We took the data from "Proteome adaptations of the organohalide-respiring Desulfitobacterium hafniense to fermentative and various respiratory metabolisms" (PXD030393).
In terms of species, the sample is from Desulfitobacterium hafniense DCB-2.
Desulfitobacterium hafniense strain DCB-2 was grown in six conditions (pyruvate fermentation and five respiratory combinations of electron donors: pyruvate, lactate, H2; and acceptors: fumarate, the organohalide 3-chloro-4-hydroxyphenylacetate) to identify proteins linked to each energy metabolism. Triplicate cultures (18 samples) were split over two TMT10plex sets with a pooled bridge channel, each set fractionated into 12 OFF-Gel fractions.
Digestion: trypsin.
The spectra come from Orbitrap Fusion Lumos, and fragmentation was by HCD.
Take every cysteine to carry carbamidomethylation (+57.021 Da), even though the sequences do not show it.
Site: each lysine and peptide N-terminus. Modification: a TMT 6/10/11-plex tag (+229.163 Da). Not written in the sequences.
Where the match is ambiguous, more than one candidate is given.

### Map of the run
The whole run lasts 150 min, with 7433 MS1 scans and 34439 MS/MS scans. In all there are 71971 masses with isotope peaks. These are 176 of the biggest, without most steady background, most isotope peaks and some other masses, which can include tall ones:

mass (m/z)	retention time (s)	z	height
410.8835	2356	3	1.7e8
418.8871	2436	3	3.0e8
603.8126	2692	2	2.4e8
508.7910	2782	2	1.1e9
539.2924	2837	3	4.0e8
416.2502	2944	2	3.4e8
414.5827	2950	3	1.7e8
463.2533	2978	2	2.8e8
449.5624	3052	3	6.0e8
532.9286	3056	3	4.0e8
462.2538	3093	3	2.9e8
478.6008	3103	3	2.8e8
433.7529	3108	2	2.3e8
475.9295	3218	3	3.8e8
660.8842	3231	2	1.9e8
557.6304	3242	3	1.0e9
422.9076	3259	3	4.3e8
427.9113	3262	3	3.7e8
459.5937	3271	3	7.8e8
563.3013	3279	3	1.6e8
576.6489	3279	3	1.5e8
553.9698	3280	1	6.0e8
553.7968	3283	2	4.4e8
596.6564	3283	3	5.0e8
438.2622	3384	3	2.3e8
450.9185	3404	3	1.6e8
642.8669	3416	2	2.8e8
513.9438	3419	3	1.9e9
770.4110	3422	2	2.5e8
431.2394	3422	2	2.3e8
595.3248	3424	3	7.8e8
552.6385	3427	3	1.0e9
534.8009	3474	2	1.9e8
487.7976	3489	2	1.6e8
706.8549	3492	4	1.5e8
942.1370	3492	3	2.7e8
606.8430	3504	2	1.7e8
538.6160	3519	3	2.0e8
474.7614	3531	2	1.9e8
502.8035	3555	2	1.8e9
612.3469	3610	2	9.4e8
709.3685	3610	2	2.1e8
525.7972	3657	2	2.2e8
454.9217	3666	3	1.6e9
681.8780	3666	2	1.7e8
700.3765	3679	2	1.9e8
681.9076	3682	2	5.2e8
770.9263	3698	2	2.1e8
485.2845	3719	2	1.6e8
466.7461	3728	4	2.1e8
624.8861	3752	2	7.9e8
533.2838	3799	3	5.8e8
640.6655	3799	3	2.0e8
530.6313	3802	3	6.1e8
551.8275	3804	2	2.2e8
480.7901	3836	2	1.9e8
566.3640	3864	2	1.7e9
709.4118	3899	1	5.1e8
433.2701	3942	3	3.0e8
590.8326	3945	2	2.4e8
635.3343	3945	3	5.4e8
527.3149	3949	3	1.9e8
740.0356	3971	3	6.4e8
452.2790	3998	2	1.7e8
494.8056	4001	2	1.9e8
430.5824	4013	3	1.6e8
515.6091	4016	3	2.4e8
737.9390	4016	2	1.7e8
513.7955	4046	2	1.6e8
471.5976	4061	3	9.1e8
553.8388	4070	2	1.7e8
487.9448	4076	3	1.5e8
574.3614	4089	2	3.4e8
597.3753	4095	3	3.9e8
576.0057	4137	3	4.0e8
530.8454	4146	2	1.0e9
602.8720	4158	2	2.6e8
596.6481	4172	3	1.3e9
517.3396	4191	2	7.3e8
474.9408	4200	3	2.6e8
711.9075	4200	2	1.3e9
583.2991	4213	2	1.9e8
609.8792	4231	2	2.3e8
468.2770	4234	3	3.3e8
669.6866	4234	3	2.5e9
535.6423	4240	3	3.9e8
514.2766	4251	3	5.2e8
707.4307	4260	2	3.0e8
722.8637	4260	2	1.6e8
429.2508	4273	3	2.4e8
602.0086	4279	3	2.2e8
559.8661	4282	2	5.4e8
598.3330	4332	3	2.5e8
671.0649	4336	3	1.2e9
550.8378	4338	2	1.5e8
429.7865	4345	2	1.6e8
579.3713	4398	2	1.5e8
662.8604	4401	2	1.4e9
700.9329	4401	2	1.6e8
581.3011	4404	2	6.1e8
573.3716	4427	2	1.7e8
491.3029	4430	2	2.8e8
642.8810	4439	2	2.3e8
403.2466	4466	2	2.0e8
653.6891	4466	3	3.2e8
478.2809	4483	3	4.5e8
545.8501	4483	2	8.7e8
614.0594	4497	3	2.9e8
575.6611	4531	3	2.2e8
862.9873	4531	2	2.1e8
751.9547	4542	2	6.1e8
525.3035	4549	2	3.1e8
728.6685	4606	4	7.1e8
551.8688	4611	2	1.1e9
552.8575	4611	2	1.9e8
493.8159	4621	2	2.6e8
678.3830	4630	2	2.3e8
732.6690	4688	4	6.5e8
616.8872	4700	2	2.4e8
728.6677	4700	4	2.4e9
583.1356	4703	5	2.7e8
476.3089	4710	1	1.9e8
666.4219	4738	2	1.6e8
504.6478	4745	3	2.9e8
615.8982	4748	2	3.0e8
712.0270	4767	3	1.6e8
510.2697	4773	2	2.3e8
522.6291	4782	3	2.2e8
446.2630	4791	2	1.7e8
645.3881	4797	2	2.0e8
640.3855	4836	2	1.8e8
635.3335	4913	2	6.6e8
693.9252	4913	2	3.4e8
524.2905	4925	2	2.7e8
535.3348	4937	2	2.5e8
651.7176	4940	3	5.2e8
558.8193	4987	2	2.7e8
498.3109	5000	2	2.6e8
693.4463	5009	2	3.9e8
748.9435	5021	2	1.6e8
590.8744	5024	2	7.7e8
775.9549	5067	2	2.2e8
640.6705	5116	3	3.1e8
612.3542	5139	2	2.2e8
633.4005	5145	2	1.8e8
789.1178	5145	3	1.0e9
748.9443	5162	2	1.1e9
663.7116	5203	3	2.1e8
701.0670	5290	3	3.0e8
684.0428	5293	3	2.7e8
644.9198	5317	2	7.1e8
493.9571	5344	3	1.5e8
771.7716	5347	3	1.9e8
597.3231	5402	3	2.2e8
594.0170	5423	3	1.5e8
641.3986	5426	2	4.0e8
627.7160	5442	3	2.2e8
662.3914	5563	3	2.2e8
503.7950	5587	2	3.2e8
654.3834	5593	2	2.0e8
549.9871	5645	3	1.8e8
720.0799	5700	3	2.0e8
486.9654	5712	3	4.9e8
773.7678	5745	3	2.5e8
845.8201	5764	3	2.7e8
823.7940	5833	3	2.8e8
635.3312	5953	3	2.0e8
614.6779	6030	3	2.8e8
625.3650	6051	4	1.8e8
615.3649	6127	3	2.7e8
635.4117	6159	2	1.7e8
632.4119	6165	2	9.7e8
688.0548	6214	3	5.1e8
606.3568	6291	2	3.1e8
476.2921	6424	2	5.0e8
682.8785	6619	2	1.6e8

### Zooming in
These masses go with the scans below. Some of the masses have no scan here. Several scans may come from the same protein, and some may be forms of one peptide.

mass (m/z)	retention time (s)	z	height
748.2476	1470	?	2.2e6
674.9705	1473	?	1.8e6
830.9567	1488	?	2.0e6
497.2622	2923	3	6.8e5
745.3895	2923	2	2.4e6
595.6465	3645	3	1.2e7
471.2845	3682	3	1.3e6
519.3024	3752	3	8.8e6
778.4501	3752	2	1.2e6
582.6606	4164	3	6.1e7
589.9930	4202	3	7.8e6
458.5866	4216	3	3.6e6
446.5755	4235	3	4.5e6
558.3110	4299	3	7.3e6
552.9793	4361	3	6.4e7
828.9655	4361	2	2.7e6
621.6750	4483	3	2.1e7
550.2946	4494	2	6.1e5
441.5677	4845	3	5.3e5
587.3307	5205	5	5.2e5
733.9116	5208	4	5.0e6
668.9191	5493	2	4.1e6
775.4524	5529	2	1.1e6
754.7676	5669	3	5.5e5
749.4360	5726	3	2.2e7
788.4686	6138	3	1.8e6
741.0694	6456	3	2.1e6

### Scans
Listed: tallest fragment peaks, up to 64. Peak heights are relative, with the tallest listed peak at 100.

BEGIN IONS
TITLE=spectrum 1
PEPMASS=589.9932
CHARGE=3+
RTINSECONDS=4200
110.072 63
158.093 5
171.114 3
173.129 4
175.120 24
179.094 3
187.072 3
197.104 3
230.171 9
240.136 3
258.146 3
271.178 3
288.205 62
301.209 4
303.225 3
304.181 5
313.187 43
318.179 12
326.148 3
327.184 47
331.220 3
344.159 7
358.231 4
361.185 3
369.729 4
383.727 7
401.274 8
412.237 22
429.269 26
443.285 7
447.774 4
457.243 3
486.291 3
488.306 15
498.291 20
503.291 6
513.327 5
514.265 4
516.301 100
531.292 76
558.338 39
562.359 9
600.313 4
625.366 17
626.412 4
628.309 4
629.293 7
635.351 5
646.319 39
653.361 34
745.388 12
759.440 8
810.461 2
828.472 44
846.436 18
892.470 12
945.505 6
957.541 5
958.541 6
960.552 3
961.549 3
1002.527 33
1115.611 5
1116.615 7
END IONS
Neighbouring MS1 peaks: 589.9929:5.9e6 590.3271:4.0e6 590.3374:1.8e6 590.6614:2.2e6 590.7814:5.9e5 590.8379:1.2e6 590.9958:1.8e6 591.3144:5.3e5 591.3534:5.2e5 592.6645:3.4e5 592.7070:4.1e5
Plausible peptides:
* AGASHIGVTVN(deam)GLGER (prob. 99%)
Protein: Homocitrate synthase (Dhaf_1522, B8FP49)
Peak annotations: {"110.072": "imm H", "158.093": "y_1-NH3", "171.114": "int(IG)", "175.120": "y_1", "187.072": "int(GE)", "230.171": "tag ion", "240.136": "int(GVT-H2O)", "258.146": "int(GVT)", "301.209": "b_1", "318.179": "b_5-H2O 2+", "327.184": "b_5 2+", "344.159": "y_3-NH3", "358.231": "b_2", "361.185": "y_3", "383.727": "b_6 2+", "401.274": "a_3", "412.237": "b_7 2+", "429.269": "b_3", "457.243": "y_4-NH3", "488.306": "a_4", "498.291": "b_4-H2O", "503.291": "b_9-H2O 2+", "514.265": "y_5-NH3", "516.301": "b_4", "531.292": "y_5", "625.366": "a_5", "628.309": "y_6-H2O", "629.293": "y_6-NH3", "635.351": "b_5-H2O", "646.319": "y_6", "653.361": "b_5", "745.388": "y_7", "846.436": "y_8", "945.505": "y_9", "1002.527": "y_10", "1115.611": "y_11", "1116.615": "y_11 M+1"}

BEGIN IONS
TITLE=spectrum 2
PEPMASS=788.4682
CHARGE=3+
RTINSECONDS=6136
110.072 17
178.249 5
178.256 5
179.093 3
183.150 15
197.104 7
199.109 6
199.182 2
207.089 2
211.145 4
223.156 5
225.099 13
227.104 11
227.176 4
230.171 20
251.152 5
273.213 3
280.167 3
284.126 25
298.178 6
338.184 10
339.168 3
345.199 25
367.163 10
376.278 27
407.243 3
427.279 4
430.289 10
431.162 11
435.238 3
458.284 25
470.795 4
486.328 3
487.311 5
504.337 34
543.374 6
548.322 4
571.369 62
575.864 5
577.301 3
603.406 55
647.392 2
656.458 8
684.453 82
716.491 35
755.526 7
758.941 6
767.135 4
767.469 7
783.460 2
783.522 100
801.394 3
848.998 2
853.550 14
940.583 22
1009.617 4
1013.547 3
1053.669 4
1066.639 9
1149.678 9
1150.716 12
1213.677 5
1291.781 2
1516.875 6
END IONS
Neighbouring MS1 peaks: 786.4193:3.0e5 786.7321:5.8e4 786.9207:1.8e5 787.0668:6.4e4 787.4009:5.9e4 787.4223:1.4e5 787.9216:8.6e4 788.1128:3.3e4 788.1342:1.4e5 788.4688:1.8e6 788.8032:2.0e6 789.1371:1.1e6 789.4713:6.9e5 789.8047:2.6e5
Plausible peptides:
* DILIVPEGM(ox)PISHLVQK (prob. 99%)
Protein: Uncharacterized protein (Dhaf_3277, B8G2E5)
Peak annotations: {"110.072": "imm H", "183.150": "int(PI-CO)", "197.104": "int(SH-CO)", "199.109": "int(PE-CO)", "199.182": "int(IL-CO)", "207.089": "int(SH-H2O)", "211.145": "int(PI)", "223.156": "int(HL-CO)", "225.099": "int(SH)", "227.104": "int(PE)", "227.176": "int(IL)", "230.171": "tag ion", "251.152": "int(HL)", "280.167": "int(PIS-H2O)", "284.126": "int(PEG)", "298.178": "int(PIS)", "338.184": "int(ISH)", "345.199": "b_1", "376.278": "y_1", "427.279": "y_5 2+", "430.289": "a_2", "431.162": "int(PEGM(ox))", "435.238": "int(PISH)", "458.284": "b_2", "470.795": "y_6 2+", "486.328": "y_2-H2O", "487.311": "y_2-NH3", "504.337": "y_2", "543.374": "a_3", "548.322": "int(PISHL)", "571.369": "b_3", "575.864": "y_8 2+", "603.406": "y_3", "647.392": "int(PISHLV)", "656.458": "a_4", "684.453": "b_4", "716.491": "y_4", "755.526": "a_5", "767.135": "prec-CH4SO 3+", "767.469": "prec-CH4SO 3+ M+1", "783.522": "b_5", "853.550": "y_5", "940.583": "y_6", "1009.617": "b_7", "1053.669": "y_7", "1066.639": "b_8", "1149.678": "b_9-CH4SO", "1150.716": "y_8", "1213.677": "b_9", "1516.875": "y_12-CH4SO"}

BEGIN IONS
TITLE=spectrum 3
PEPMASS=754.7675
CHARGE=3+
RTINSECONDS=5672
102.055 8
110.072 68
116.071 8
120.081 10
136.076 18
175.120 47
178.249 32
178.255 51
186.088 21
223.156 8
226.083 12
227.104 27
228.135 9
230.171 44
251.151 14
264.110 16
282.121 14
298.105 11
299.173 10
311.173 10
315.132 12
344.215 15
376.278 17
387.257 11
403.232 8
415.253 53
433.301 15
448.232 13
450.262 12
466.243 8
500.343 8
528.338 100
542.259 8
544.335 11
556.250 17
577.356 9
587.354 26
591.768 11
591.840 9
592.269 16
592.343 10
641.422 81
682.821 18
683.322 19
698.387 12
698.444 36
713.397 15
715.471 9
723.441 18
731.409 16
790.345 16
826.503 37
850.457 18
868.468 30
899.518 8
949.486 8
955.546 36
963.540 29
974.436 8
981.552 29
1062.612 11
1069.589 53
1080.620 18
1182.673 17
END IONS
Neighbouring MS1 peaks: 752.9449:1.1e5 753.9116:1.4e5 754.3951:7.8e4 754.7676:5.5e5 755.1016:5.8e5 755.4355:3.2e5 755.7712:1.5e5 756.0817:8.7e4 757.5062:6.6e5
Plausible peptides:
* NAILGQENLVLH(ox)QALVER (prob. 50%)
* something else (prob. 50%)
Protein: tRNA uridine 5-carboxymethylaminomethyl modification enzyme MnmG (mnmG, B8G0L2), if the peptide is right
Peak annotations: {"102.055": "imm E", "110.072": "imm H", "175.120": "y_1", "186.088": "int(GQ)", "228.135": "int(NL)", "230.171": "tag ion", "282.121": "int(H(ox)Q)", "299.173": "int(LGQ)", "315.132": "int(GQE)", "344.215": "b_1", "387.257": "a_2", "403.232": "y_3", "415.253": "b_2", "466.243": "int(LH(ox)QA)", "500.343": "a_3", "528.338": "b_3", "587.354": "y_5", "641.422": "b_4", "698.387": "y_6-NH3", "698.444": "b_5", "826.503": "b_6", "850.457": "y_7-H2O", "868.468": "y_7", "955.546": "b_7", "963.540": "y_8-H2O", "981.552": "y_8", "1062.612": "y_9-H2O", "1069.589": "b_8", "1080.620": "y_9", "1182.673": "b_9"}

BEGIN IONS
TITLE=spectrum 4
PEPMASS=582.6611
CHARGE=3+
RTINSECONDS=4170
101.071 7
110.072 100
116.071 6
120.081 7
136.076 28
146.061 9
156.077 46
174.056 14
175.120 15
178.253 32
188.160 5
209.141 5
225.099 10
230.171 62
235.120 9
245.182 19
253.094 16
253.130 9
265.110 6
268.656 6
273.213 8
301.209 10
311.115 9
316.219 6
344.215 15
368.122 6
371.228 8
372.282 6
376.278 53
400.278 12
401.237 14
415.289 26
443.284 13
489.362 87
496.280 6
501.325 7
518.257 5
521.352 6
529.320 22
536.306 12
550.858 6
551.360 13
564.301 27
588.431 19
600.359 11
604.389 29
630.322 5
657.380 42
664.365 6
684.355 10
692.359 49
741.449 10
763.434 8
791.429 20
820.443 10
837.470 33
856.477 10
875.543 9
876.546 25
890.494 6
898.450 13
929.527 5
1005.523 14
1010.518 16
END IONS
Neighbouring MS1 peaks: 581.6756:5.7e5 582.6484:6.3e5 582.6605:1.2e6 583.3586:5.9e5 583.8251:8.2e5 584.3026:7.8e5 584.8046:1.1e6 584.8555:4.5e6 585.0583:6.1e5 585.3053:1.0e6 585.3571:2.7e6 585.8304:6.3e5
Plausible peptides:
* NGYQVVDHDLK (prob. 99%)
Protein: Ferric uptake regulator, Fur family (Dhaf_2982, B8FYT2)
Peak annotations: {"101.071": "imm Q", "110.072": "imm H", "136.076": "imm Y", "225.099": "int(DH-CO)", "230.171": "tag ion", "245.182": "y_2 2+", "253.094": "int(DH)", "316.219": "a_1", "344.215": "b_1", "368.122": "int(DHD)", "371.228": "y_4 2+", "376.278": "y_1", "401.237": "b_2", "489.362": "y_2", "536.306": "a_3", "564.301": "b_3", "604.389": "y_3", "664.365": "y_9-H2O 2+", "692.359": "b_4", "741.449": "y_4", "763.434": "a_5", "791.429": "b_5", "856.477": "y_5", "890.494": "b_6", "1005.523": "b_7"}

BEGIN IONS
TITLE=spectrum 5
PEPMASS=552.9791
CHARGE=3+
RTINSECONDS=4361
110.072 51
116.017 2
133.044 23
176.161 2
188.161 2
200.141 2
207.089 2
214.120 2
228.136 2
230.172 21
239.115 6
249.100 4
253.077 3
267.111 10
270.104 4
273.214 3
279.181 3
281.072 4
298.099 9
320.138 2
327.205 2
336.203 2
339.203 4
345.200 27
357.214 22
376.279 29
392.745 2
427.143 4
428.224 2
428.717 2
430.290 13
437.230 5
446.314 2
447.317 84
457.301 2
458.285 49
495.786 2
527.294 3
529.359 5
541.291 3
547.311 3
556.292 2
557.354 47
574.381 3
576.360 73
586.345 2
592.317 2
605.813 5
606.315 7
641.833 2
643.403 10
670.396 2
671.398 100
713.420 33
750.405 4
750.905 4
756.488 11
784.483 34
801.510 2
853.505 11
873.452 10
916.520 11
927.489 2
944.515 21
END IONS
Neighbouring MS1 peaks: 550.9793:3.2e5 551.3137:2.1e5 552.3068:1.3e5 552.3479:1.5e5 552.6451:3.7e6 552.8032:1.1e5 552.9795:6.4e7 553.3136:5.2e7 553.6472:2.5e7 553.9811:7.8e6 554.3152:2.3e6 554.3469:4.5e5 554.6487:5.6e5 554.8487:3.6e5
Plausible peptides:
* DIVNLCHEAK (prob. 99%)
Protein: Deoxyribose-phosphate aldolase (deoC, B8FUK9)
Peak annotations: {"110.072": "imm H", "133.044": "imm C(cam)", "200.141": "int(NL-CO)", "214.120": "int(VN)", "228.136": "int(NL)", "230.172": "tag ion", "239.115": "int(HE-CO)", "249.100": "int(HE-H2O)", "267.111": "int(HE)", "270.104": "int(CH-CO)", "298.099": "int(CH)", "327.205": "int(IVN)", "345.200": "b_1", "357.214": "y_4 2+", "376.279": "y_1", "427.143": "int(CHE)", "428.224": "y_5-H2O 2+", "428.717": "y_5-NH3 2+", "430.290": "a_2", "437.230": "y_5 2+", "447.317": "y_2", "458.285": "b_2", "529.359": "a_3", "541.291": "b_7 2+", "557.354": "b_3", "576.360": "y_3", "605.813": "b_8 2+", "606.315": "b_8 2+ M+1", "643.403": "a_4", "671.398": "b_4", "713.420": "y_4", "756.488": "a_5", "784.483": "b_5", "873.452": "y_5", "916.520": "a_6", "927.489": "b_6-NH3", "944.515": "b_6"}

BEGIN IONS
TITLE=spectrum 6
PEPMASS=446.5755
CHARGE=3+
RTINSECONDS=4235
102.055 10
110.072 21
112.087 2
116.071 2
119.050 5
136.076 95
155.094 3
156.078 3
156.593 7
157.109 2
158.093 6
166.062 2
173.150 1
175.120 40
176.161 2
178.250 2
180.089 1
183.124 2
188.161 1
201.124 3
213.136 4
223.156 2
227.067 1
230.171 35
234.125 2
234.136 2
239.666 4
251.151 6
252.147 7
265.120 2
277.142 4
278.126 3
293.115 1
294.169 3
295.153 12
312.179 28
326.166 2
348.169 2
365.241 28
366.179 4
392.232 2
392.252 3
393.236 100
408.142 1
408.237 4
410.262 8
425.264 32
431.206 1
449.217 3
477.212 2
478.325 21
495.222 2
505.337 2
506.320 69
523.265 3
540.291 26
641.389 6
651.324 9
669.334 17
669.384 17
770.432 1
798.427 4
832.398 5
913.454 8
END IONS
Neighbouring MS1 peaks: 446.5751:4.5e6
Plausible peptides:
* YIYEDLHR (prob. 99%)
Protein: Homocitrate synthase (Dhaf_1522, B8FP49)
Peak annotations: {"102.055": "imm E", "110.072": "imm H", "112.087": "imm R-NH3", "136.076": "imm Y", "156.593": "y_2 2+", "157.109": "y_1-H2O", "158.093": "y_1-NH3", "175.120": "y_1", "213.136": "y_3 2+", "223.156": "int(LH-CO)", "230.171": "tag ion", "251.151": "int(LH)", "265.120": "int(YE-CO)", "293.115": "int(YE)", "294.169": "y_2-H2O", "295.153": "y_2-NH3", "312.179": "y_2", "326.166": "y_5-H2O 2+", "365.241": "a_1", "366.179": "int(DLH)", "393.236": "b_1", "408.142": "int(YED)", "408.237": "y_3-NH3", "425.264": "y_3", "478.325": "a_2", "495.222": "int(EDLH)", "506.320": "b_2", "523.265": "y_4-NH3", "540.291": "y_4", "641.389": "a_3", "651.324": "y_5-H2O", "669.334": "y_5", "669.384": "b_3", "770.432": "a_4", "798.427": "b_4", "832.398": "y_6", "913.454": "b_5"}

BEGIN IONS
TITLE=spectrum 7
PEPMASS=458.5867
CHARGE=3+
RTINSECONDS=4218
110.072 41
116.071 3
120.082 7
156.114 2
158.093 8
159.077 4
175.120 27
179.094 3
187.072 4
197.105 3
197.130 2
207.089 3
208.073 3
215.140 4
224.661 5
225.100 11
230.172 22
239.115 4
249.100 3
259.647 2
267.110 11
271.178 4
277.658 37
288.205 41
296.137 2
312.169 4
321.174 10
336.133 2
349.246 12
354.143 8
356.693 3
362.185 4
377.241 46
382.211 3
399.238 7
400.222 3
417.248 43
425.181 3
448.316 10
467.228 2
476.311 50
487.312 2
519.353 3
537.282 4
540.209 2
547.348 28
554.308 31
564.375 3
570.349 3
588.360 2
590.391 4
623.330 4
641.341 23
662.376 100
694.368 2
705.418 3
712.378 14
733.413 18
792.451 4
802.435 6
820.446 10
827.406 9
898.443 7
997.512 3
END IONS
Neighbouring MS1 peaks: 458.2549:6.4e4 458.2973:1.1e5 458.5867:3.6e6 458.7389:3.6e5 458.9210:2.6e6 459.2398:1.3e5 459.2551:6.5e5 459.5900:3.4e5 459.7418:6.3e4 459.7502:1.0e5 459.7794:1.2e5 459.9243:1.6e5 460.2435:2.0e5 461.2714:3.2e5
Plausible peptides:
* FVADASHELR (prob. 99%)
Protein: histidine kinase (Dhaf_1006, B8FYH9)
Peak annotations: {"110.072": "imm H", "120.082": "imm F", "158.093": "y_1-NH3", "159.077": "int(AS)", "175.120": "y_1", "187.072": "int(AD)", "197.105": "int(SH-CO)", "207.089": "int(SH-H2O)", "225.100": "int(SH)", "230.172": "tag ion", "239.115": "int(HE-CO)", "249.100": "int(HE-H2O)", "267.110": "int(HE)", "271.178": "y_2-NH3", "277.658": "y_4 2+", "288.205": "y_2", "296.137": "int(ASH)", "312.169": "y_5-H2O 2+", "321.174": "y_5 2+", "336.133": "int(SHE-H2O)", "349.246": "a_1", "354.143": "int(SHE)", "356.693": "y_6 2+", "377.241": "b_1", "399.238": "y_3-H2O", "400.222": "y_3-NH3", "417.248": "y_3", "425.181": "int(ASHE)", "448.316": "a_2", "467.228": "int(SHEL)", "476.311": "b_2", "519.353": "a_3", "537.282": "y_4-NH3", "547.348": "b_3", "554.308": "y_4", "623.330": "y_5-H2O", "641.341": "y_5", "662.376": "b_4", "694.368": "y_6-H2O", "705.418": "a_5", "712.378": "y_6", "733.413": "b_5", "792.451": "a_6", "802.435": "b_6-H2O", "820.446": "b_6", "827.406": "y_7", "898.443": "y_8", "997.512": "y_9"}

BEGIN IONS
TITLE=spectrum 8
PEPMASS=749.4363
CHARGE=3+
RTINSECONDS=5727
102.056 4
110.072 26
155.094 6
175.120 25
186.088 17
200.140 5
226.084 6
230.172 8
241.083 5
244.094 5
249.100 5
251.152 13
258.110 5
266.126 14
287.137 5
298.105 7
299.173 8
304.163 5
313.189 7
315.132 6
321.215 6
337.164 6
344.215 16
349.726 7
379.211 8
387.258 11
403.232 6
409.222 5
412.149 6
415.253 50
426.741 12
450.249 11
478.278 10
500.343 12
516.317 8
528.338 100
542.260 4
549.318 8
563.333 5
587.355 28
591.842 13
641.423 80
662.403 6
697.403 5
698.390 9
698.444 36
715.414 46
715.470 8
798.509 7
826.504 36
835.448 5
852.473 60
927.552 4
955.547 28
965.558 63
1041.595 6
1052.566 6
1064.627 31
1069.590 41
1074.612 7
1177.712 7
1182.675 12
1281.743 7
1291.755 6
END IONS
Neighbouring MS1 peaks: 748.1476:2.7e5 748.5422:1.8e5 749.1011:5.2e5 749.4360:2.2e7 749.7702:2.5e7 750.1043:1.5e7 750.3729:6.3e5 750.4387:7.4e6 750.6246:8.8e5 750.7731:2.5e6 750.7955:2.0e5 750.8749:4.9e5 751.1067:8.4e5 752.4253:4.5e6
Plausible peptides:
* NAILGQENLVLHQALVER (prob. 99%)
Protein: tRNA uridine 5-carboxymethylaminomethyl modification enzyme MnmG (mnmG, B8G0L2)
Peak annotations: {"102.056": "imm E", "110.072": "imm H", "175.120": "y_1", "186.088": "int(GQ)", "226.084": "int(EN-H2O)", "230.172": "tag ion", "244.094": "int(EN)", "251.152": "int(LH)", "258.110": "int(QE)", "266.126": "int(HQ)", "287.137": "y_2-NH3", "299.173": "int(LGQ)", "304.163": "y_2", "313.189": "int(QAL)", "315.132": "int(GQE)", "337.164": "int(HQA)", "344.215": "b_1", "379.211": "int(LHQ)", "387.258": "a_2", "403.232": "y_3", "415.253": "b_2", "426.741": "y_7 2+", "450.249": "int(LHQA)", "478.278": "int(VLHQ)", "500.343": "a_3", "516.317": "y_4", "528.338": "b_3", "587.355": "y_5", "641.423": "b_4", "697.403": "y_6-H2O", "698.390": "y_6-NH3", "698.444": "b_5", "715.414": "y_6", "798.509": "a_6", "826.504": "b_6", "835.448": "y_7-NH3", "852.473": "y_7", "927.552": "a_7", "955.547": "b_7", "965.558": "y_8", "1041.595": "a_8", "1052.566": "b_8-NH3", "1064.627": "y_9", "1069.590": "b_8", "1177.712": "y_10", "1182.675": "b_9", "1281.743": "b_10", "1291.755": "y_11"}

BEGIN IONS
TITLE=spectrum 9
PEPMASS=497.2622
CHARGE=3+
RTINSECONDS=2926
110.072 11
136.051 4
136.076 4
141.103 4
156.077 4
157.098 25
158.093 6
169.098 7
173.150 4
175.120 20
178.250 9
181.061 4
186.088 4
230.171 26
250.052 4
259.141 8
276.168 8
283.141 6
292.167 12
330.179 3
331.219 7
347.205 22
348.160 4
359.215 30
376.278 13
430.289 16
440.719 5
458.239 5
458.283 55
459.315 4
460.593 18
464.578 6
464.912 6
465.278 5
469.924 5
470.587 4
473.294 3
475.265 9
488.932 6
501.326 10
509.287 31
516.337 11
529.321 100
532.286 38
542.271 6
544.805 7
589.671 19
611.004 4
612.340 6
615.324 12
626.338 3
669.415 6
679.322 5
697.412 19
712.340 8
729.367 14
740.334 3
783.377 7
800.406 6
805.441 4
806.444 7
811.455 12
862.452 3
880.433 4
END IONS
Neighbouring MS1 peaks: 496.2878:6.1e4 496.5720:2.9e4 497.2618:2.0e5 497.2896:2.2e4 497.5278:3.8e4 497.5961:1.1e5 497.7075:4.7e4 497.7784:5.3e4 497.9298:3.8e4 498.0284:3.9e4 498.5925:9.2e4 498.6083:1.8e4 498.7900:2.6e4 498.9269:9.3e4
Plausible peptides:
* EVAPANM(ox)GQATR (prob. 99%)
Protein: tRNA uridine 5-carboxymethylaminomethyl modification enzyme MnmG (mnmG, B8G0L2)
Peak annotations: {"141.103": "int(AP-CO)", "158.093": "y_1-NH3", "169.098": "int(AP)", "175.120": "y_1", "186.088": "int(AN)", "230.171": "tag ion", "259.141": "y_2-NH3", "276.168": "y_2", "283.141": "int(PAN)", "330.179": "y_3-NH3", "331.219": "a_1", "347.205": "y_3", "359.215": "b_1", "430.289": "a_2", "458.239": "y_4-NH3", "458.283": "b_2", "475.265": "y_4", "501.326": "a_3", "529.321": "b_3", "532.286": "y_5", "615.324": "y_6-CH4SO", "669.415": "a_5", "679.322": "y_6", "697.412": "b_5", "729.367": "y_7-CH4SO", "800.406": "y_8-CH4SO", "811.455": "b_6"}

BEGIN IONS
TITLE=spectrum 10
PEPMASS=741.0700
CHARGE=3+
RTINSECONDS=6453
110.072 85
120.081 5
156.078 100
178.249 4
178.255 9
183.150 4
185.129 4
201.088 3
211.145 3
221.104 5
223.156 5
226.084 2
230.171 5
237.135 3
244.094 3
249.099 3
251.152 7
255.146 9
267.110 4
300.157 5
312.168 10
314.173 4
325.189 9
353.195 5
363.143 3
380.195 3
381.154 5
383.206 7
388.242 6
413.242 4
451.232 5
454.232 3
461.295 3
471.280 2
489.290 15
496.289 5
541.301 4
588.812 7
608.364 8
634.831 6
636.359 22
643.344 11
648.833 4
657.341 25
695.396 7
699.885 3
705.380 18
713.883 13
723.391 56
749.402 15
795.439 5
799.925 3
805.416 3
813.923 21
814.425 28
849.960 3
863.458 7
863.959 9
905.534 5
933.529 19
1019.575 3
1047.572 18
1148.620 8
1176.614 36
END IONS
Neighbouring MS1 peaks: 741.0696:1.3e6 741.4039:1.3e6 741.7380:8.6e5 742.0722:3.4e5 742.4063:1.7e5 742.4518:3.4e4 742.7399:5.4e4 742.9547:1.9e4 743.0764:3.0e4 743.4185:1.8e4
Plausible peptides:
* GTTFSPLNEHLAEVLAGVH (prob. 99%)
Protein: tRNA uridine 5-carboxymethylaminomethyl modification enzyme MnmG (mnmG, B8G0L2)
Peak annotations: {"110.072": "imm H", "120.081": "imm F", "156.078": "y_1", "183.150": "int(PL-CO)", "185.129": "int(LA)", "201.088": "int(AE)", "211.145": "int(PL)", "223.156": "int(HL-CO)", "226.084": "int(NE-H2O)", "230.171": "tag ion", "237.135": "y_2-H2O", "244.094": "int(NE)", "249.099": "int(EH-H2O)", "251.152": "int(HL)", "255.146": "y_2", "267.110": "int(EH)", "300.157": "int(AEV)", "312.168": "y_3", "314.173": "int(LAE)", "325.189": "int(PLN)", "363.143": "int(NEH-H2O)", "380.195": "int(EHL)", "381.154": "int(NEH)", "383.206": "y_4", "388.242": "b_2", "413.242": "int(LAEV)", "451.232": "int(EHLA)", "454.232": "int(PLNE)", "461.295": "a_3", "471.280": "b_3-H2O", "489.290": "b_3", "496.289": "y_5", "608.364": "a_4", "636.359": "b_4", "648.833": "b_10-NH3 2+", "657.341": "b_10 2+", "695.396": "a_5", "705.380": "b_5-H2O", "713.883": "b_11 2+", "723.391": "b_5", "749.402": "b_12 2+", "795.439": "y_8", "805.416": "b_13-NH3 2+", "813.923": "b_13 2+", "814.425": "b_13 2+ M+1", "863.458": "b_14 2+", "863.959": "b_14 2+ M+1", "905.534": "a_7", "933.529": "b_7", "1019.575": "a_8", "1047.572": "b_8", "1148.620": "a_9", "1176.614": "b_9"}

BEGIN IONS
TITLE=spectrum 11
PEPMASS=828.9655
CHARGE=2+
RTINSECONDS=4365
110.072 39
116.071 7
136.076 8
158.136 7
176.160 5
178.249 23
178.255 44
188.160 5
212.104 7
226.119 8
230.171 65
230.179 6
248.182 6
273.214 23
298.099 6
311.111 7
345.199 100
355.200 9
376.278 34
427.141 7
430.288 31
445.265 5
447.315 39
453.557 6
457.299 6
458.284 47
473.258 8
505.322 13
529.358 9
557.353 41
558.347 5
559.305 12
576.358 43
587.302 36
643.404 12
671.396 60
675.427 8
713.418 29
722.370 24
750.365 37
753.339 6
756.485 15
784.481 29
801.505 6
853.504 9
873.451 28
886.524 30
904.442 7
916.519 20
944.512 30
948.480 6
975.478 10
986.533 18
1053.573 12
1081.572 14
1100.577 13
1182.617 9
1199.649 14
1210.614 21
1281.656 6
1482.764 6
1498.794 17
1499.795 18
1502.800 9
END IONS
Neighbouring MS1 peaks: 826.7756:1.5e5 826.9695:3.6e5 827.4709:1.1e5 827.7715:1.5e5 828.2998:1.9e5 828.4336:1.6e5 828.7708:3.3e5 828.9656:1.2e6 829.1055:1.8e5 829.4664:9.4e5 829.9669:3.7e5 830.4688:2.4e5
Same neutral mass as scan 5, at another charge and at about the same time. Shared peaks include scan 5's b_4, b_5, b_6, y_1, y_2, y_3, y_4 and y_5.
Plausible peptides:
* DIVNLCHEAK (prob. 99%)
Protein: Deoxyribose-phosphate aldolase (deoC, B8FUK9)
Peak annotations: {"110.072": "imm H", "230.171": "tag ion", "298.099": "int(CH)", "345.199": "b_1", "376.278": "y_1", "427.141": "int(CHE)", "430.288": "a_2", "447.315": "y_2", "458.284": "b_2", "529.358": "a_3", "557.353": "b_3", "558.347": "y_3-H2O", "576.358": "y_3", "643.404": "a_4", "671.396": "b_4", "713.418": "y_4", "756.485": "a_5", "784.481": "b_5", "873.451": "y_5", "916.519": "a_6", "944.512": "b_6", "986.533": "y_6", "1053.573": "a_7", "1081.572": "b_7", "1100.577": "y_7", "1182.617": "y_8-NH3", "1199.649": "y_8", "1210.614": "b_8", "1281.656": "b_9"}

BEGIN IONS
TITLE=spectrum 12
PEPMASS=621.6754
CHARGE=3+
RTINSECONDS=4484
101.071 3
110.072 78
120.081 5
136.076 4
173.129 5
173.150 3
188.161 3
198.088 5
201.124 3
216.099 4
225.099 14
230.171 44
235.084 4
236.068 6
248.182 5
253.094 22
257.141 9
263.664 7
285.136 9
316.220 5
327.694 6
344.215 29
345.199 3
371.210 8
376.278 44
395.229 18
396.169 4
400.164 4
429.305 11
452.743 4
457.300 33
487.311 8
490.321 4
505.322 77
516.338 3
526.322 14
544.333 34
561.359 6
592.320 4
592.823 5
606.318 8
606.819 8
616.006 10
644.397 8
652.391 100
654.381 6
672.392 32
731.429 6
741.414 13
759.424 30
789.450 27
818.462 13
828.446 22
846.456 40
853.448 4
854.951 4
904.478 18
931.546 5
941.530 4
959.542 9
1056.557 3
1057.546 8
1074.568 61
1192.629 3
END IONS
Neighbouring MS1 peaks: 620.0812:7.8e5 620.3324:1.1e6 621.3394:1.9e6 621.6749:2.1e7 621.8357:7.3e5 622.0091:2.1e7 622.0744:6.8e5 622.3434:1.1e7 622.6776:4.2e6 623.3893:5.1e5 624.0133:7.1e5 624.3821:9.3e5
Plausible peptides:
* NLSQSSIDHFEK (prob. 99%)
Protein: GCN5-related N-acetyltransferase (Dhaf_3046, B8G008)
Peak annotations: {"101.071": "imm Q", "110.072": "imm H", "120.081": "imm F", "173.129": "int(LS-CO)", "198.088": "int(SQ-H2O)", "201.124": "int(LS)", "216.099": "int(SQ)", "225.099": "int(DH-CO)", "230.171": "tag ion", "253.094": "int(DH)", "257.141": "int(HF-CO)", "285.136": "int(HF)", "316.220": "a_1", "344.215": "b_1", "376.278": "y_1", "395.229": "y_4 2+", "400.164": "int(DHF)", "429.305": "a_2", "452.743": "y_5 2+", "457.300": "b_2", "487.311": "y_2-H2O", "505.322": "y_2", "516.338": "a_3", "526.322": "b_3-H2O", "544.333": "b_3", "606.318": "b_9 2+", "606.819": "b_9 2+ M+1", "616.006": "prec-NH3 3+", "644.397": "a_4", "652.391": "y_3", "654.381": "b_4-H2O", "672.392": "b_4", "731.429": "a_5", "741.414": "b_5-H2O", "759.424": "b_5", "789.450": "y_4", "818.462": "a_6", "828.446": "b_6-H2O", "846.456": "b_6", "904.478": "y_5", "931.546": "a_7", "941.530": "b_7-H2O", "959.542": "b_7", "1056.557": "b_8-H2O", "1057.546": "b_8-NH3", "1074.568": "b_8"}

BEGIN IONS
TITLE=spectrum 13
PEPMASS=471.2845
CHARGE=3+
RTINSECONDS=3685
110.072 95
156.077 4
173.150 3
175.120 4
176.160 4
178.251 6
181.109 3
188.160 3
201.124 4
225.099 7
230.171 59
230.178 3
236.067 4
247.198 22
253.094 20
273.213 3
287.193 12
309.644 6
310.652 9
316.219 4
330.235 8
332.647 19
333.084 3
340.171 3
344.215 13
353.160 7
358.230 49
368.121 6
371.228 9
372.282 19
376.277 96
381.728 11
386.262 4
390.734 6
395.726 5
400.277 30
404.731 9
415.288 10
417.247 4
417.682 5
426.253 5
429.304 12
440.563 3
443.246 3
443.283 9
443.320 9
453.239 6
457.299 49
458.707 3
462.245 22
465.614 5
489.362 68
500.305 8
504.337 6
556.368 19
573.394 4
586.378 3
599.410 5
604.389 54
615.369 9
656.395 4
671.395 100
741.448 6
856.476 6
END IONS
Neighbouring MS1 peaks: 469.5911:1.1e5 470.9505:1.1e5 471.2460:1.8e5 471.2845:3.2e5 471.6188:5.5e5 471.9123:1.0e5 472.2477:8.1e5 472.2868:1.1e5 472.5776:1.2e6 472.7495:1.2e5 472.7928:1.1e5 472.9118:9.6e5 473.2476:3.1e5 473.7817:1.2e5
Against scan 4, this peptide measures about 334.13 Da lighter. The peaks in common include that scan's y_1, y_2, y_3, y_4, y_4 2+ and y_5. Moved by the same mass: that scan's b_4 to 358.230 (b_1 here), b_5 to 457.299 (b_2 here), b_6 to 556.368 (b_3 here), b_7 to 671.395 (b_4 here).
Plausible peptides:
* QVVDHDLK (prob. 99%)
Protein: Ferric uptake regulator, Fur family (Dhaf_2982, B8FYT2)
Peak annotations: {"110.072": "imm H", "225.099": "int(DH-CO)", "230.171": "tag ion", "253.094": "int(DH)", "330.235": "a_1", "358.230": "b_1", "368.121": "int(DHD)", "371.228": "y_4 2+", "376.277": "y_1", "395.726": "b_5-H2O 2+", "404.731": "b_5 2+", "429.304": "a_2", "453.239": "b_6-H2O 2+", "457.299": "b_2", "462.245": "b_6 2+", "489.362": "y_2", "556.368": "b_3", "586.378": "y_3-H2O", "604.389": "y_3", "671.395": "b_4", "741.448": "y_4", "856.476": "y_5"}

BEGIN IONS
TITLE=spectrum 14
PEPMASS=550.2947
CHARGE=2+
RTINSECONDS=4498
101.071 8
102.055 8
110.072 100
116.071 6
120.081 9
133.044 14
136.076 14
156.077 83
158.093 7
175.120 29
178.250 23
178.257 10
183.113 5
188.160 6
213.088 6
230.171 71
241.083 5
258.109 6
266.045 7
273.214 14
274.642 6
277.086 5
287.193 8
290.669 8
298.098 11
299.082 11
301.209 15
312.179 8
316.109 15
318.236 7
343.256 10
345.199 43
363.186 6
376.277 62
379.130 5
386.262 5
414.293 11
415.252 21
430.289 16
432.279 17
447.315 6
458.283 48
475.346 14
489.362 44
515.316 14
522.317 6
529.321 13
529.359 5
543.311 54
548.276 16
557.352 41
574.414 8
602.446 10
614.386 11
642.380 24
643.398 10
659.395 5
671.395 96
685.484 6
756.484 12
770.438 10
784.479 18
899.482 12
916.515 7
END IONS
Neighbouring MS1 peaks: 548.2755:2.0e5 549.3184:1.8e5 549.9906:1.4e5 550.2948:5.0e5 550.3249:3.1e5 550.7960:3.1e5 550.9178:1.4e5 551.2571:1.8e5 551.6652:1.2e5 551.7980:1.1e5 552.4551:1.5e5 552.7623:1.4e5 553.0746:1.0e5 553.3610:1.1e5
Against scan 5, this peptide measures about 557.34 Da lighter. Shared peaks include scan 5's b_1, b_2, b_3, b_4 and b_5. Moved by the same mass: scan 5's y_4 to 156.077 (y_1 here), y_5 to 316.109 (y_2 here).
Plausible peptides:
* DIVNLCH (prob. 98%)
Protein: Deoxyribose-phosphate aldolase (deoC, B8FUK9)
Peak annotations: {"110.072": "imm H", "133.044": "imm C(cam)", "156.077": "y_1", "230.171": "tag ion", "298.098": "y_2-H2O", "316.109": "y_2", "345.199": "b_1", "430.289": "a_2", "458.283": "b_2", "529.359": "a_3", "557.352": "b_3", "643.398": "a_4", "671.395": "b_4", "756.484": "a_5", "784.479": "b_5"}

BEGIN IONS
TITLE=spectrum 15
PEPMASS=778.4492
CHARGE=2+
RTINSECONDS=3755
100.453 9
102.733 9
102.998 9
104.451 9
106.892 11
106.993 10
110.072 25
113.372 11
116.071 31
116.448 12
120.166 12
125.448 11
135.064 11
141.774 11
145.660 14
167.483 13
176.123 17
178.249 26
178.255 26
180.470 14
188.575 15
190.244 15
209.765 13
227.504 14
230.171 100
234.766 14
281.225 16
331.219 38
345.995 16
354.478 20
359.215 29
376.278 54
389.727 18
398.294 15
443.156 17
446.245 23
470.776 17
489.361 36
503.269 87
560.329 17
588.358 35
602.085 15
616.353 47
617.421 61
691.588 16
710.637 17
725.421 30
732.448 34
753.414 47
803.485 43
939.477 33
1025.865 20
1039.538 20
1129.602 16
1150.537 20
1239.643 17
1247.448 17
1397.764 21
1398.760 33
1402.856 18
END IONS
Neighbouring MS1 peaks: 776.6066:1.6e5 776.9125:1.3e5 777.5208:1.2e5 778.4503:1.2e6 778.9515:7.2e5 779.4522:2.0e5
Plausible peptides:
* ESGIHADGALK (prob. 99%)
Protein: Homocitrate synthase (Dhaf_1522, B8FP49)
Peak annotations: {"110.072": "imm H", "230.171": "tag ion", "331.219": "a_1", "359.215": "b_1", "376.278": "y_1", "446.245": "b_2", "470.776": "y_7 2+", "489.361": "y_2", "503.269": "b_3", "588.358": "a_4", "616.353": "b_4", "617.421": "y_4", "725.421": "a_5", "732.448": "y_5", "753.414": "b_5", "803.485": "y_6", "939.477": "b_7"}

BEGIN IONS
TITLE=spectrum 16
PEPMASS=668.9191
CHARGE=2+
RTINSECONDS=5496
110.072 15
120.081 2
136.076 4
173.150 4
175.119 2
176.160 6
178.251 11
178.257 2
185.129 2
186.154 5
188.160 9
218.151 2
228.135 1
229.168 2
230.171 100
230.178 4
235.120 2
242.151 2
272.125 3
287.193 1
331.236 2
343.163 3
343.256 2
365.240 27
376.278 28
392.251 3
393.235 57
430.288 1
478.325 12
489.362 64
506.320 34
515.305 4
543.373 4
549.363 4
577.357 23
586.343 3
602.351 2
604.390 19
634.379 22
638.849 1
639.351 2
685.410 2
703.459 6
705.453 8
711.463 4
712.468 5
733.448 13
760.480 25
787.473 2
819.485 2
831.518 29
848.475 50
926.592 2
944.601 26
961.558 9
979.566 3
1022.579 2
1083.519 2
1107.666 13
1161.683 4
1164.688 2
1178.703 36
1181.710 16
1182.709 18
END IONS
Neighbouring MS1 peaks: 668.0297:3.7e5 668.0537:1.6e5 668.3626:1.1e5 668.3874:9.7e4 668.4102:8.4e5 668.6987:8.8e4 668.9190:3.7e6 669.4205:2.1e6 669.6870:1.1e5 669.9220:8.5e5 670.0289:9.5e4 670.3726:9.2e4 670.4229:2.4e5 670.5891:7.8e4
Plausible peptides:
* YLAGVDLK (prob. 99%)
Protein: Homocitrate synthase (Dhaf_1522, B8FP49)
Peak annotations: {"136.076": "imm Y", "185.129": "int(LA)", "228.135": "int(AGV)", "230.171": "tag ion", "242.151": "int(LAG)", "272.125": "int(GVD)", "343.163": "int(AGVD)", "365.240": "a_1", "376.278": "y_1", "393.235": "b_1", "478.325": "a_2", "489.362": "y_2", "506.320": "b_2", "549.363": "a_3", "577.357": "b_3", "604.390": "y_3", "634.379": "b_4", "703.459": "y_4", "705.453": "a_5", "733.448": "b_5", "760.480": "y_5", "831.518": "y_6", "848.475": "b_6", "926.592": "y_7-H2O", "944.601": "y_7", "961.558": "b_7"}

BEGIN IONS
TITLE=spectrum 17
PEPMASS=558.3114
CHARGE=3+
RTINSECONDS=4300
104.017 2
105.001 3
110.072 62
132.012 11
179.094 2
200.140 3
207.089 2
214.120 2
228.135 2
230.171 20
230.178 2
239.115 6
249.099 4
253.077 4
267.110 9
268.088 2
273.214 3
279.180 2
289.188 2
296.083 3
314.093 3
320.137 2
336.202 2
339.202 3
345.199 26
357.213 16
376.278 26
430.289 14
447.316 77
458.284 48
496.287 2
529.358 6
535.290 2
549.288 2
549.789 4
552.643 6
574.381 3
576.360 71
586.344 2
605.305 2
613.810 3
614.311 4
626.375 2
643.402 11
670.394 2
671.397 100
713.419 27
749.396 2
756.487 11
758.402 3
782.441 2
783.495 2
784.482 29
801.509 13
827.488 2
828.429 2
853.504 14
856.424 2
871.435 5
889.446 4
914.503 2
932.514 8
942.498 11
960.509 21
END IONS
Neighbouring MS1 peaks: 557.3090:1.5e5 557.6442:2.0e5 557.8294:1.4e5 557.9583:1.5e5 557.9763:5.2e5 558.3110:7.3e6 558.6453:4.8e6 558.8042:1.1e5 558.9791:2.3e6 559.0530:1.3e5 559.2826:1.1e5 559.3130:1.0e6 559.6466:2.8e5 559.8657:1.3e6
Plausible peptides:
* DIVNLCH(ox)EAK (prob. 25%)
* something else (prob. 75%)
Protein: Deoxyribose-phosphate aldolase (deoC, B8FUK9), if the peptide is right
Peak annotations: {"110.072": "imm H", "200.140": "int(NL-CO)", "214.120": "int(VN)", "228.135": "int(NL)", "230.171": "tag ion", "314.093": "int(CH(ox))", "345.199": "b_1", "376.278": "y_1", "430.289": "a_2", "447.316": "y_2", "458.284": "b_2", "529.358": "a_3", "549.288": "b_7 2+", "549.789": "y_7-H2O 2+", "576.360": "y_3", "613.810": "b_8 2+", "614.311": "b_8 2+ M+1", "643.402": "a_4", "671.397": "b_4", "756.487": "a_5", "784.482": "b_5", "871.435": "y_5-H2O", "889.446": "y_5"}

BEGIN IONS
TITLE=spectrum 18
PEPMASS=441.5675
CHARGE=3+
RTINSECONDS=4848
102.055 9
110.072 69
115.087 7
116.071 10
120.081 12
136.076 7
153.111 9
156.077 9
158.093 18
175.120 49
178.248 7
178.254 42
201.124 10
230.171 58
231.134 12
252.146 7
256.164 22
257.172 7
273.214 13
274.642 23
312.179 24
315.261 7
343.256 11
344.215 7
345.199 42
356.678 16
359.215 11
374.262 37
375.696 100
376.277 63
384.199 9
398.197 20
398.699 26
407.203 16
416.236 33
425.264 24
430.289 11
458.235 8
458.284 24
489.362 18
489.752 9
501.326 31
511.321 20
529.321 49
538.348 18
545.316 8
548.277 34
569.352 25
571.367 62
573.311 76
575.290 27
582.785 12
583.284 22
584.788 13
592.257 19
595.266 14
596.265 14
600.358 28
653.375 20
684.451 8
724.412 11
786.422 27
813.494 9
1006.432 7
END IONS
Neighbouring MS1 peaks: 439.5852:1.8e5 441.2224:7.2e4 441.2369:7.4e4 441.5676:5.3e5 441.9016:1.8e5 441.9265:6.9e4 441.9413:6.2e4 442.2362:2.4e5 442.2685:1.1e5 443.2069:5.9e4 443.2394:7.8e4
Plausible peptides: unknown

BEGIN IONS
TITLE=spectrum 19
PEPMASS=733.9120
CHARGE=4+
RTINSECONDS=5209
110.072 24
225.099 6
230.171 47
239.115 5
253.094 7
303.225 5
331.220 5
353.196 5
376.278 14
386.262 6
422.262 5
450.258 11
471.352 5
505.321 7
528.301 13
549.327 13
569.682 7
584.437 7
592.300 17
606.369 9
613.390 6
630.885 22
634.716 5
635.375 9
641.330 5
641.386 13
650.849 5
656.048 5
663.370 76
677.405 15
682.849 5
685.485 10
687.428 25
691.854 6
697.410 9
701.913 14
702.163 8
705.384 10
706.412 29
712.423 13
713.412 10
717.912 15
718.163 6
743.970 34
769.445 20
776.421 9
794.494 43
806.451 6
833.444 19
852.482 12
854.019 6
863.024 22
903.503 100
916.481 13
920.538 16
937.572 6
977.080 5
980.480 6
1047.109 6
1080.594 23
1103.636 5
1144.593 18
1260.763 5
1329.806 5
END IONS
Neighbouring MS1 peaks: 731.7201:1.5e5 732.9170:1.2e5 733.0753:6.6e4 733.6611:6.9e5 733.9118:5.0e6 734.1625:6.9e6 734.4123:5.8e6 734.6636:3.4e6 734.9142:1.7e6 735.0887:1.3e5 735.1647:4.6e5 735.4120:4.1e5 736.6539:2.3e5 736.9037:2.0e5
Plausible peptides:
* TM(ox)NLAGM(ox)IDHTLLKPEATEK (prob. 99%)
Protein: Deoxyribose-phosphate aldolase (deoC, B8FUK9)
Peak annotations: {"110.072": "imm H", "225.099": "int(DH-CO)", "230.171": "tag ion", "239.115": "int(HT)", "253.094": "int(DH)", "303.225": "a_1", "331.220": "b_1", "376.278": "y_1", "450.258": "a_2", "471.352": "int(LK)", "505.321": "y_2", "528.301": "b_3-CH4SO", "584.437": "int(LLK)", "592.300": "b_3", "606.369": "y_3", "630.885": "y_7 2+", "641.386": "b_4-CH4SO", "677.405": "y_4", "685.485": "int(TLLK)", "687.428": "y_8 2+", "705.384": "b_4", "712.423": "b_5-CH4SO", "717.912": "prec-CH4SO 4+", "718.163": "prec-CH4SO 4+ M+1", "743.970": "y_9 2+", "769.445": "b_6-CH4SO", "776.421": "b_5", "794.494": "y_10 2+", "806.451": "y_5", "833.444": "b_6", "854.019": "y_11-H2O 2+", "863.024": "y_11 2+", "903.503": "y_6", "916.481": "b_7-CH4SO", "920.538": "y_12 2+", "977.080": "y_13 2+", "980.480": "b_7", "1144.593": "b_9-CH4SO", "1260.763": "y_7"}

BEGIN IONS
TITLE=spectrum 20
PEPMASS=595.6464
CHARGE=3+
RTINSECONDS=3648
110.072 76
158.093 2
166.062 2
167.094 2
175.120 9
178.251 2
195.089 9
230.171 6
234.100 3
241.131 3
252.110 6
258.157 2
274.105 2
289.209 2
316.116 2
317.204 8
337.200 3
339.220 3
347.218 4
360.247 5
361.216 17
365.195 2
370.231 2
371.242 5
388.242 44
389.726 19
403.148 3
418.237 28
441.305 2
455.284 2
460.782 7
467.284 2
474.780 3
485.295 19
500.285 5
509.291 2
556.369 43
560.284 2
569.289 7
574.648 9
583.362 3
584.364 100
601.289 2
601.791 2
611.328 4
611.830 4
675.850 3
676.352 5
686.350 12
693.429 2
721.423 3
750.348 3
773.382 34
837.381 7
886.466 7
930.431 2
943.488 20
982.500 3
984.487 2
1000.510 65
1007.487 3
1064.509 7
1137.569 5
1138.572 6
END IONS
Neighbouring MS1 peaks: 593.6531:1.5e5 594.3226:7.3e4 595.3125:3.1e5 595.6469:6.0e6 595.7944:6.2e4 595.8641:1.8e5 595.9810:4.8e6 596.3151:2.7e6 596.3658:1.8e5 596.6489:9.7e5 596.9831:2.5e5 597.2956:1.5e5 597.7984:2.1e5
Plausible peptides:
* SAPVHGGISGEELM(ox)R (prob. 99%)
Protein: tRNA uridine 5-carboxymethylaminomethyl modification enzyme MnmG (mnmG, B8G0L2)
Peak annotations: {"110.072": "imm H", "158.093": "y_1-NH3", "167.094": "int(HG-CO)", "175.120": "y_1", "195.089": "int(HG)", "230.171": "tag ion", "252.110": "int(HGG)", "258.157": "y_2-CH4SO", "274.105": "int(SGE)", "289.209": "a_1", "316.116": "int(GEE)", "317.204": "b_1", "360.247": "a_2", "361.216": "b_5 2+", "365.195": "int(HGGI)", "370.231": "b_2-H2O", "371.242": "y_3-CH4SO", "388.242": "b_2", "389.726": "b_6 2+", "403.148": "int(SGEE)", "418.237": "b_7 2+", "467.284": "b_3-H2O", "474.780": "b_8 2+", "485.295": "b_3", "500.285": "y_4-CH4SO", "509.291": "b_9-H2O 2+", "556.369": "a_4", "569.289": "y_11-CH4SO 2+", "584.364": "b_4", "601.289": "y_11 2+", "601.791": "y_11 2+ M+1", "611.328": "b_11 2+", "611.830": "b_11 2+ M+1", "675.850": "b_12 2+", "686.350": "y_6-CH4SO", "693.429": "a_5", "721.423": "b_5", "750.348": "y_6", "773.382": "y_7-CH4SO", "837.381": "y_7", "886.466": "y_8-CH4SO", "943.488": "y_9-CH4SO", "1000.510": "y_10-CH4SO", "1007.487": "y_9", "1064.509": "y_10", "1137.569": "y_11-CH4SO", "1138.572": "y_11-CH4SO M+1"}

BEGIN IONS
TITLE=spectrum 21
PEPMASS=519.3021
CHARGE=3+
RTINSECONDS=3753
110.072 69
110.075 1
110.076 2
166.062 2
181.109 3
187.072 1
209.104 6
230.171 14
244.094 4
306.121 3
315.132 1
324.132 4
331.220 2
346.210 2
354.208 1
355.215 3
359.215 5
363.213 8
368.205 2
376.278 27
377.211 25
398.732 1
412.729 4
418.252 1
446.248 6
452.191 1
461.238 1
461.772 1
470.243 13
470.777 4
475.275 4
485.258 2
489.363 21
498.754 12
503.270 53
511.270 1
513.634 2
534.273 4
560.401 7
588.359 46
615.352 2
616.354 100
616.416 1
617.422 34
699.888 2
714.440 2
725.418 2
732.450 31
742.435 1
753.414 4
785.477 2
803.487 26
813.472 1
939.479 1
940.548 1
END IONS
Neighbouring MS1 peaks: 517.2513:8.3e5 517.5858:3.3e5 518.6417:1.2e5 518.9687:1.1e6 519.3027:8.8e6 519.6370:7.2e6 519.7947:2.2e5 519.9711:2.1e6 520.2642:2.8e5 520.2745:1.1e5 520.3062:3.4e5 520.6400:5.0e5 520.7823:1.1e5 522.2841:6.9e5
The same neutral mass as scan 15, at another charge and at about the same time. The peaks in common include that scan's b_5, b_7, y_1, y_2, y_4, y_5, y_6 and y_7 2+.
Plausible peptides:
* ESGIHADGALK (prob. 99%)
Protein: Homocitrate synthase (Dhaf_1522, B8FP49)
Peak annotations: {"110.072": "imm H", "181.109": "int(HA-CO)", "187.072": "int(AD)", "209.104": "int(HA)", "230.171": "tag ion", "244.094": "int(ADG)", "315.132": "int(ADGA)", "324.132": "int(HAD)", "331.220": "a_1", "359.215": "b_1", "368.205": "b_5-H2O 2+", "376.278": "y_1", "377.211": "b_5 2+", "412.729": "b_6 2+", "418.252": "a_2", "446.248": "b_2", "461.238": "b_7-H2O 2+", "461.772": "y_7-H2O 2+", "470.243": "b_7 2+", "470.777": "y_7 2+", "475.275": "a_3", "485.258": "b_3-H2O", "489.363": "y_2", "498.754": "b_8 2+", "503.270": "b_3", "534.273": "b_9 2+", "560.401": "y_3", "588.359": "a_4", "616.354": "b_4", "617.422": "y_4", "714.440": "y_5-H2O", "725.418": "a_5", "732.450": "y_5", "753.414": "b_5", "785.477": "y_6-H2O", "803.487": "y_6", "939.479": "b_7", "940.548": "y_7"}

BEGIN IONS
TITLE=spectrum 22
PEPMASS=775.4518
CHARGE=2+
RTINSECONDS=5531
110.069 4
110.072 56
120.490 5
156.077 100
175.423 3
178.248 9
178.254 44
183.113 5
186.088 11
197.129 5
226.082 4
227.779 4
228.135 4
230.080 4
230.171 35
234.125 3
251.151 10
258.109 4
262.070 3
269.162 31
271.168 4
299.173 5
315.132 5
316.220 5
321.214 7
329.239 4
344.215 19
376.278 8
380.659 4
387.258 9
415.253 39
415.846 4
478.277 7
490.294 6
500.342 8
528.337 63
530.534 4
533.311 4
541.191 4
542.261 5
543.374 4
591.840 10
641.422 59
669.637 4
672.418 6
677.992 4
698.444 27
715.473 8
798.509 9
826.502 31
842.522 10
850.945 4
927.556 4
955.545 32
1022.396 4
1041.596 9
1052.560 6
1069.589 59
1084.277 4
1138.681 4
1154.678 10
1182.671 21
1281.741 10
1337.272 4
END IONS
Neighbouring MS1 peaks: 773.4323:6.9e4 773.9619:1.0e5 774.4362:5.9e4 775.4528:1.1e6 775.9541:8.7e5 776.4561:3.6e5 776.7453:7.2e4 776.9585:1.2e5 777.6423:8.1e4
Against scan 8, the neutral mass is about 696.40 Da lighter. Shared peaks include that scan's b_3, b_4, b_5, b_6, b_7, b_8, b_9 and b_10. Moved by the same mass: that scan's y_7 to 156.077 (y_1 here), y_8 to 269.162 (y_2 here).
Plausible peptides:
* NAILGQENLVLH (prob. 99%)
Protein: tRNA uridine 5-carboxymethylaminomethyl modification enzyme MnmG (mnmG, B8G0L2)
Peak annotations: {"110.072": "imm H", "156.077": "y_1", "186.088": "int(GQ)", "228.135": "int(NL)", "230.171": "tag ion", "251.151": "y_2-H2O", "258.109": "int(QE)", "269.162": "y_2", "299.173": "int(LGQ)", "315.132": "int(GQE)", "316.220": "a_1", "344.215": "b_1", "387.258": "a_2", "415.253": "b_2", "500.342": "a_3", "528.337": "b_3", "641.422": "b_4", "698.444": "b_5", "798.509": "a_6", "826.502": "b_6", "927.556": "a_7", "955.545": "b_7", "1041.596": "a_8", "1052.560": "b_8-NH3", "1069.589": "b_8", "1154.678": "a_9", "1182.671": "b_9", "1281.741": "b_10"}

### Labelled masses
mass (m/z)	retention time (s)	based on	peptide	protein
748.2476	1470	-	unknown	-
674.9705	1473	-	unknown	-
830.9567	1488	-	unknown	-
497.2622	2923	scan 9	EVAPANM(ox)GQATR	mnmG
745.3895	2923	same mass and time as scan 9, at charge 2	EVAPANM(ox)GQATR	mnmG
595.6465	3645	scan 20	SAPVHGGISGEELM(ox)R	mnmG
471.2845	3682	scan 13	QVVDHDLK	Ferric uptake regulator, Fur family (B8FYT2)
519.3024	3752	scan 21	ESGIHADGALK	Homocitrate synthase (B8FP49)
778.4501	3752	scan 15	ESGIHADGALK	Homocitrate synthase (B8FP49)
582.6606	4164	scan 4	NGYQVVDHDLK	Ferric uptake regulator, Fur family (B8FYT2)
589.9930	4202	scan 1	AGASHIGVTVN(deam)GLGER	Homocitrate synthase (B8FP49)
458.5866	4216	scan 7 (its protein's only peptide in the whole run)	FVADASHELR	histidine kinase (B8FYH9) (rests on one peptide)
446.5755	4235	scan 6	YIYEDLHR	Homocitrate synthase (B8FP49)
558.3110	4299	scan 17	DIVNLCH(ox)EAK (only a guess)	deoC, if the peptide is right
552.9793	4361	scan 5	DIVNLCHEAK	deoC
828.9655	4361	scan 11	DIVNLCHEAK	deoC
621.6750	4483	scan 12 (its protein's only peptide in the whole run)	NLSQSSIDHFEK	GCN5-related N-acetyltransferase (B8G008) (rests on one peptide)
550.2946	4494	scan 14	DIVNLCH	deoC
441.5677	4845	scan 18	unknown	-
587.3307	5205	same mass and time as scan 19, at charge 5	TM(ox)NLAGM(ox)IDHTLLKPEATEK	deoC
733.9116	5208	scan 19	TM(ox)NLAGM(ox)IDHTLLKPEATEK	deoC
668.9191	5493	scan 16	YLAGVDLK	Homocitrate synthase (B8FP49)
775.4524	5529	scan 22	NAILGQENLVLH	mnmG
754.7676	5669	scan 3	NAILGQENLVLH(ox)QALVER (uncertain)	mnmG, if the peptide is right
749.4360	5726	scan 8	NAILGQENLVLHQALVER	mnmG
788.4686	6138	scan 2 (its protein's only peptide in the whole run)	DILIVPEGM(ox)PISHLVQK	Uncharacterized protein (B8G2E5) (rests on one peptide)
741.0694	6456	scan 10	GTTFSPLNEHLAEVLAGVH	mnmG

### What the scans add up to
- Scans 1, 6, 15, 16 and 21: 4 peptides of Homocitrate synthase (Dhaf_1522, B8FP49). These scans cover residues 213-228, 243-250, 286-296 and 368-375 of its 387 residues.
- Scans 4 and 13: 2 peptides of Ferric uptake regulator, Fur family (Dhaf_2982, B8FYT2). These scans cover residues 131-141 of its 154 residues.
- Scans 5, 11, 14 and 19: 3 peptides of Deoxyribose-phosphate aldolase (deoC, B8FUK9). These scans cover residues 3-32 of its 218 residues. Scan 17 may belong here too.
- Scans 8, 9, 10, 20 and 22: 5 peptides of tRNA uridine 5-carboxymethylaminomethyl modification enzyme MnmG (mnmG, B8G0L2). These scans cover residues 111-128, 488-521 and 598-609 of its 637 residues. Scan 3 may belong here too.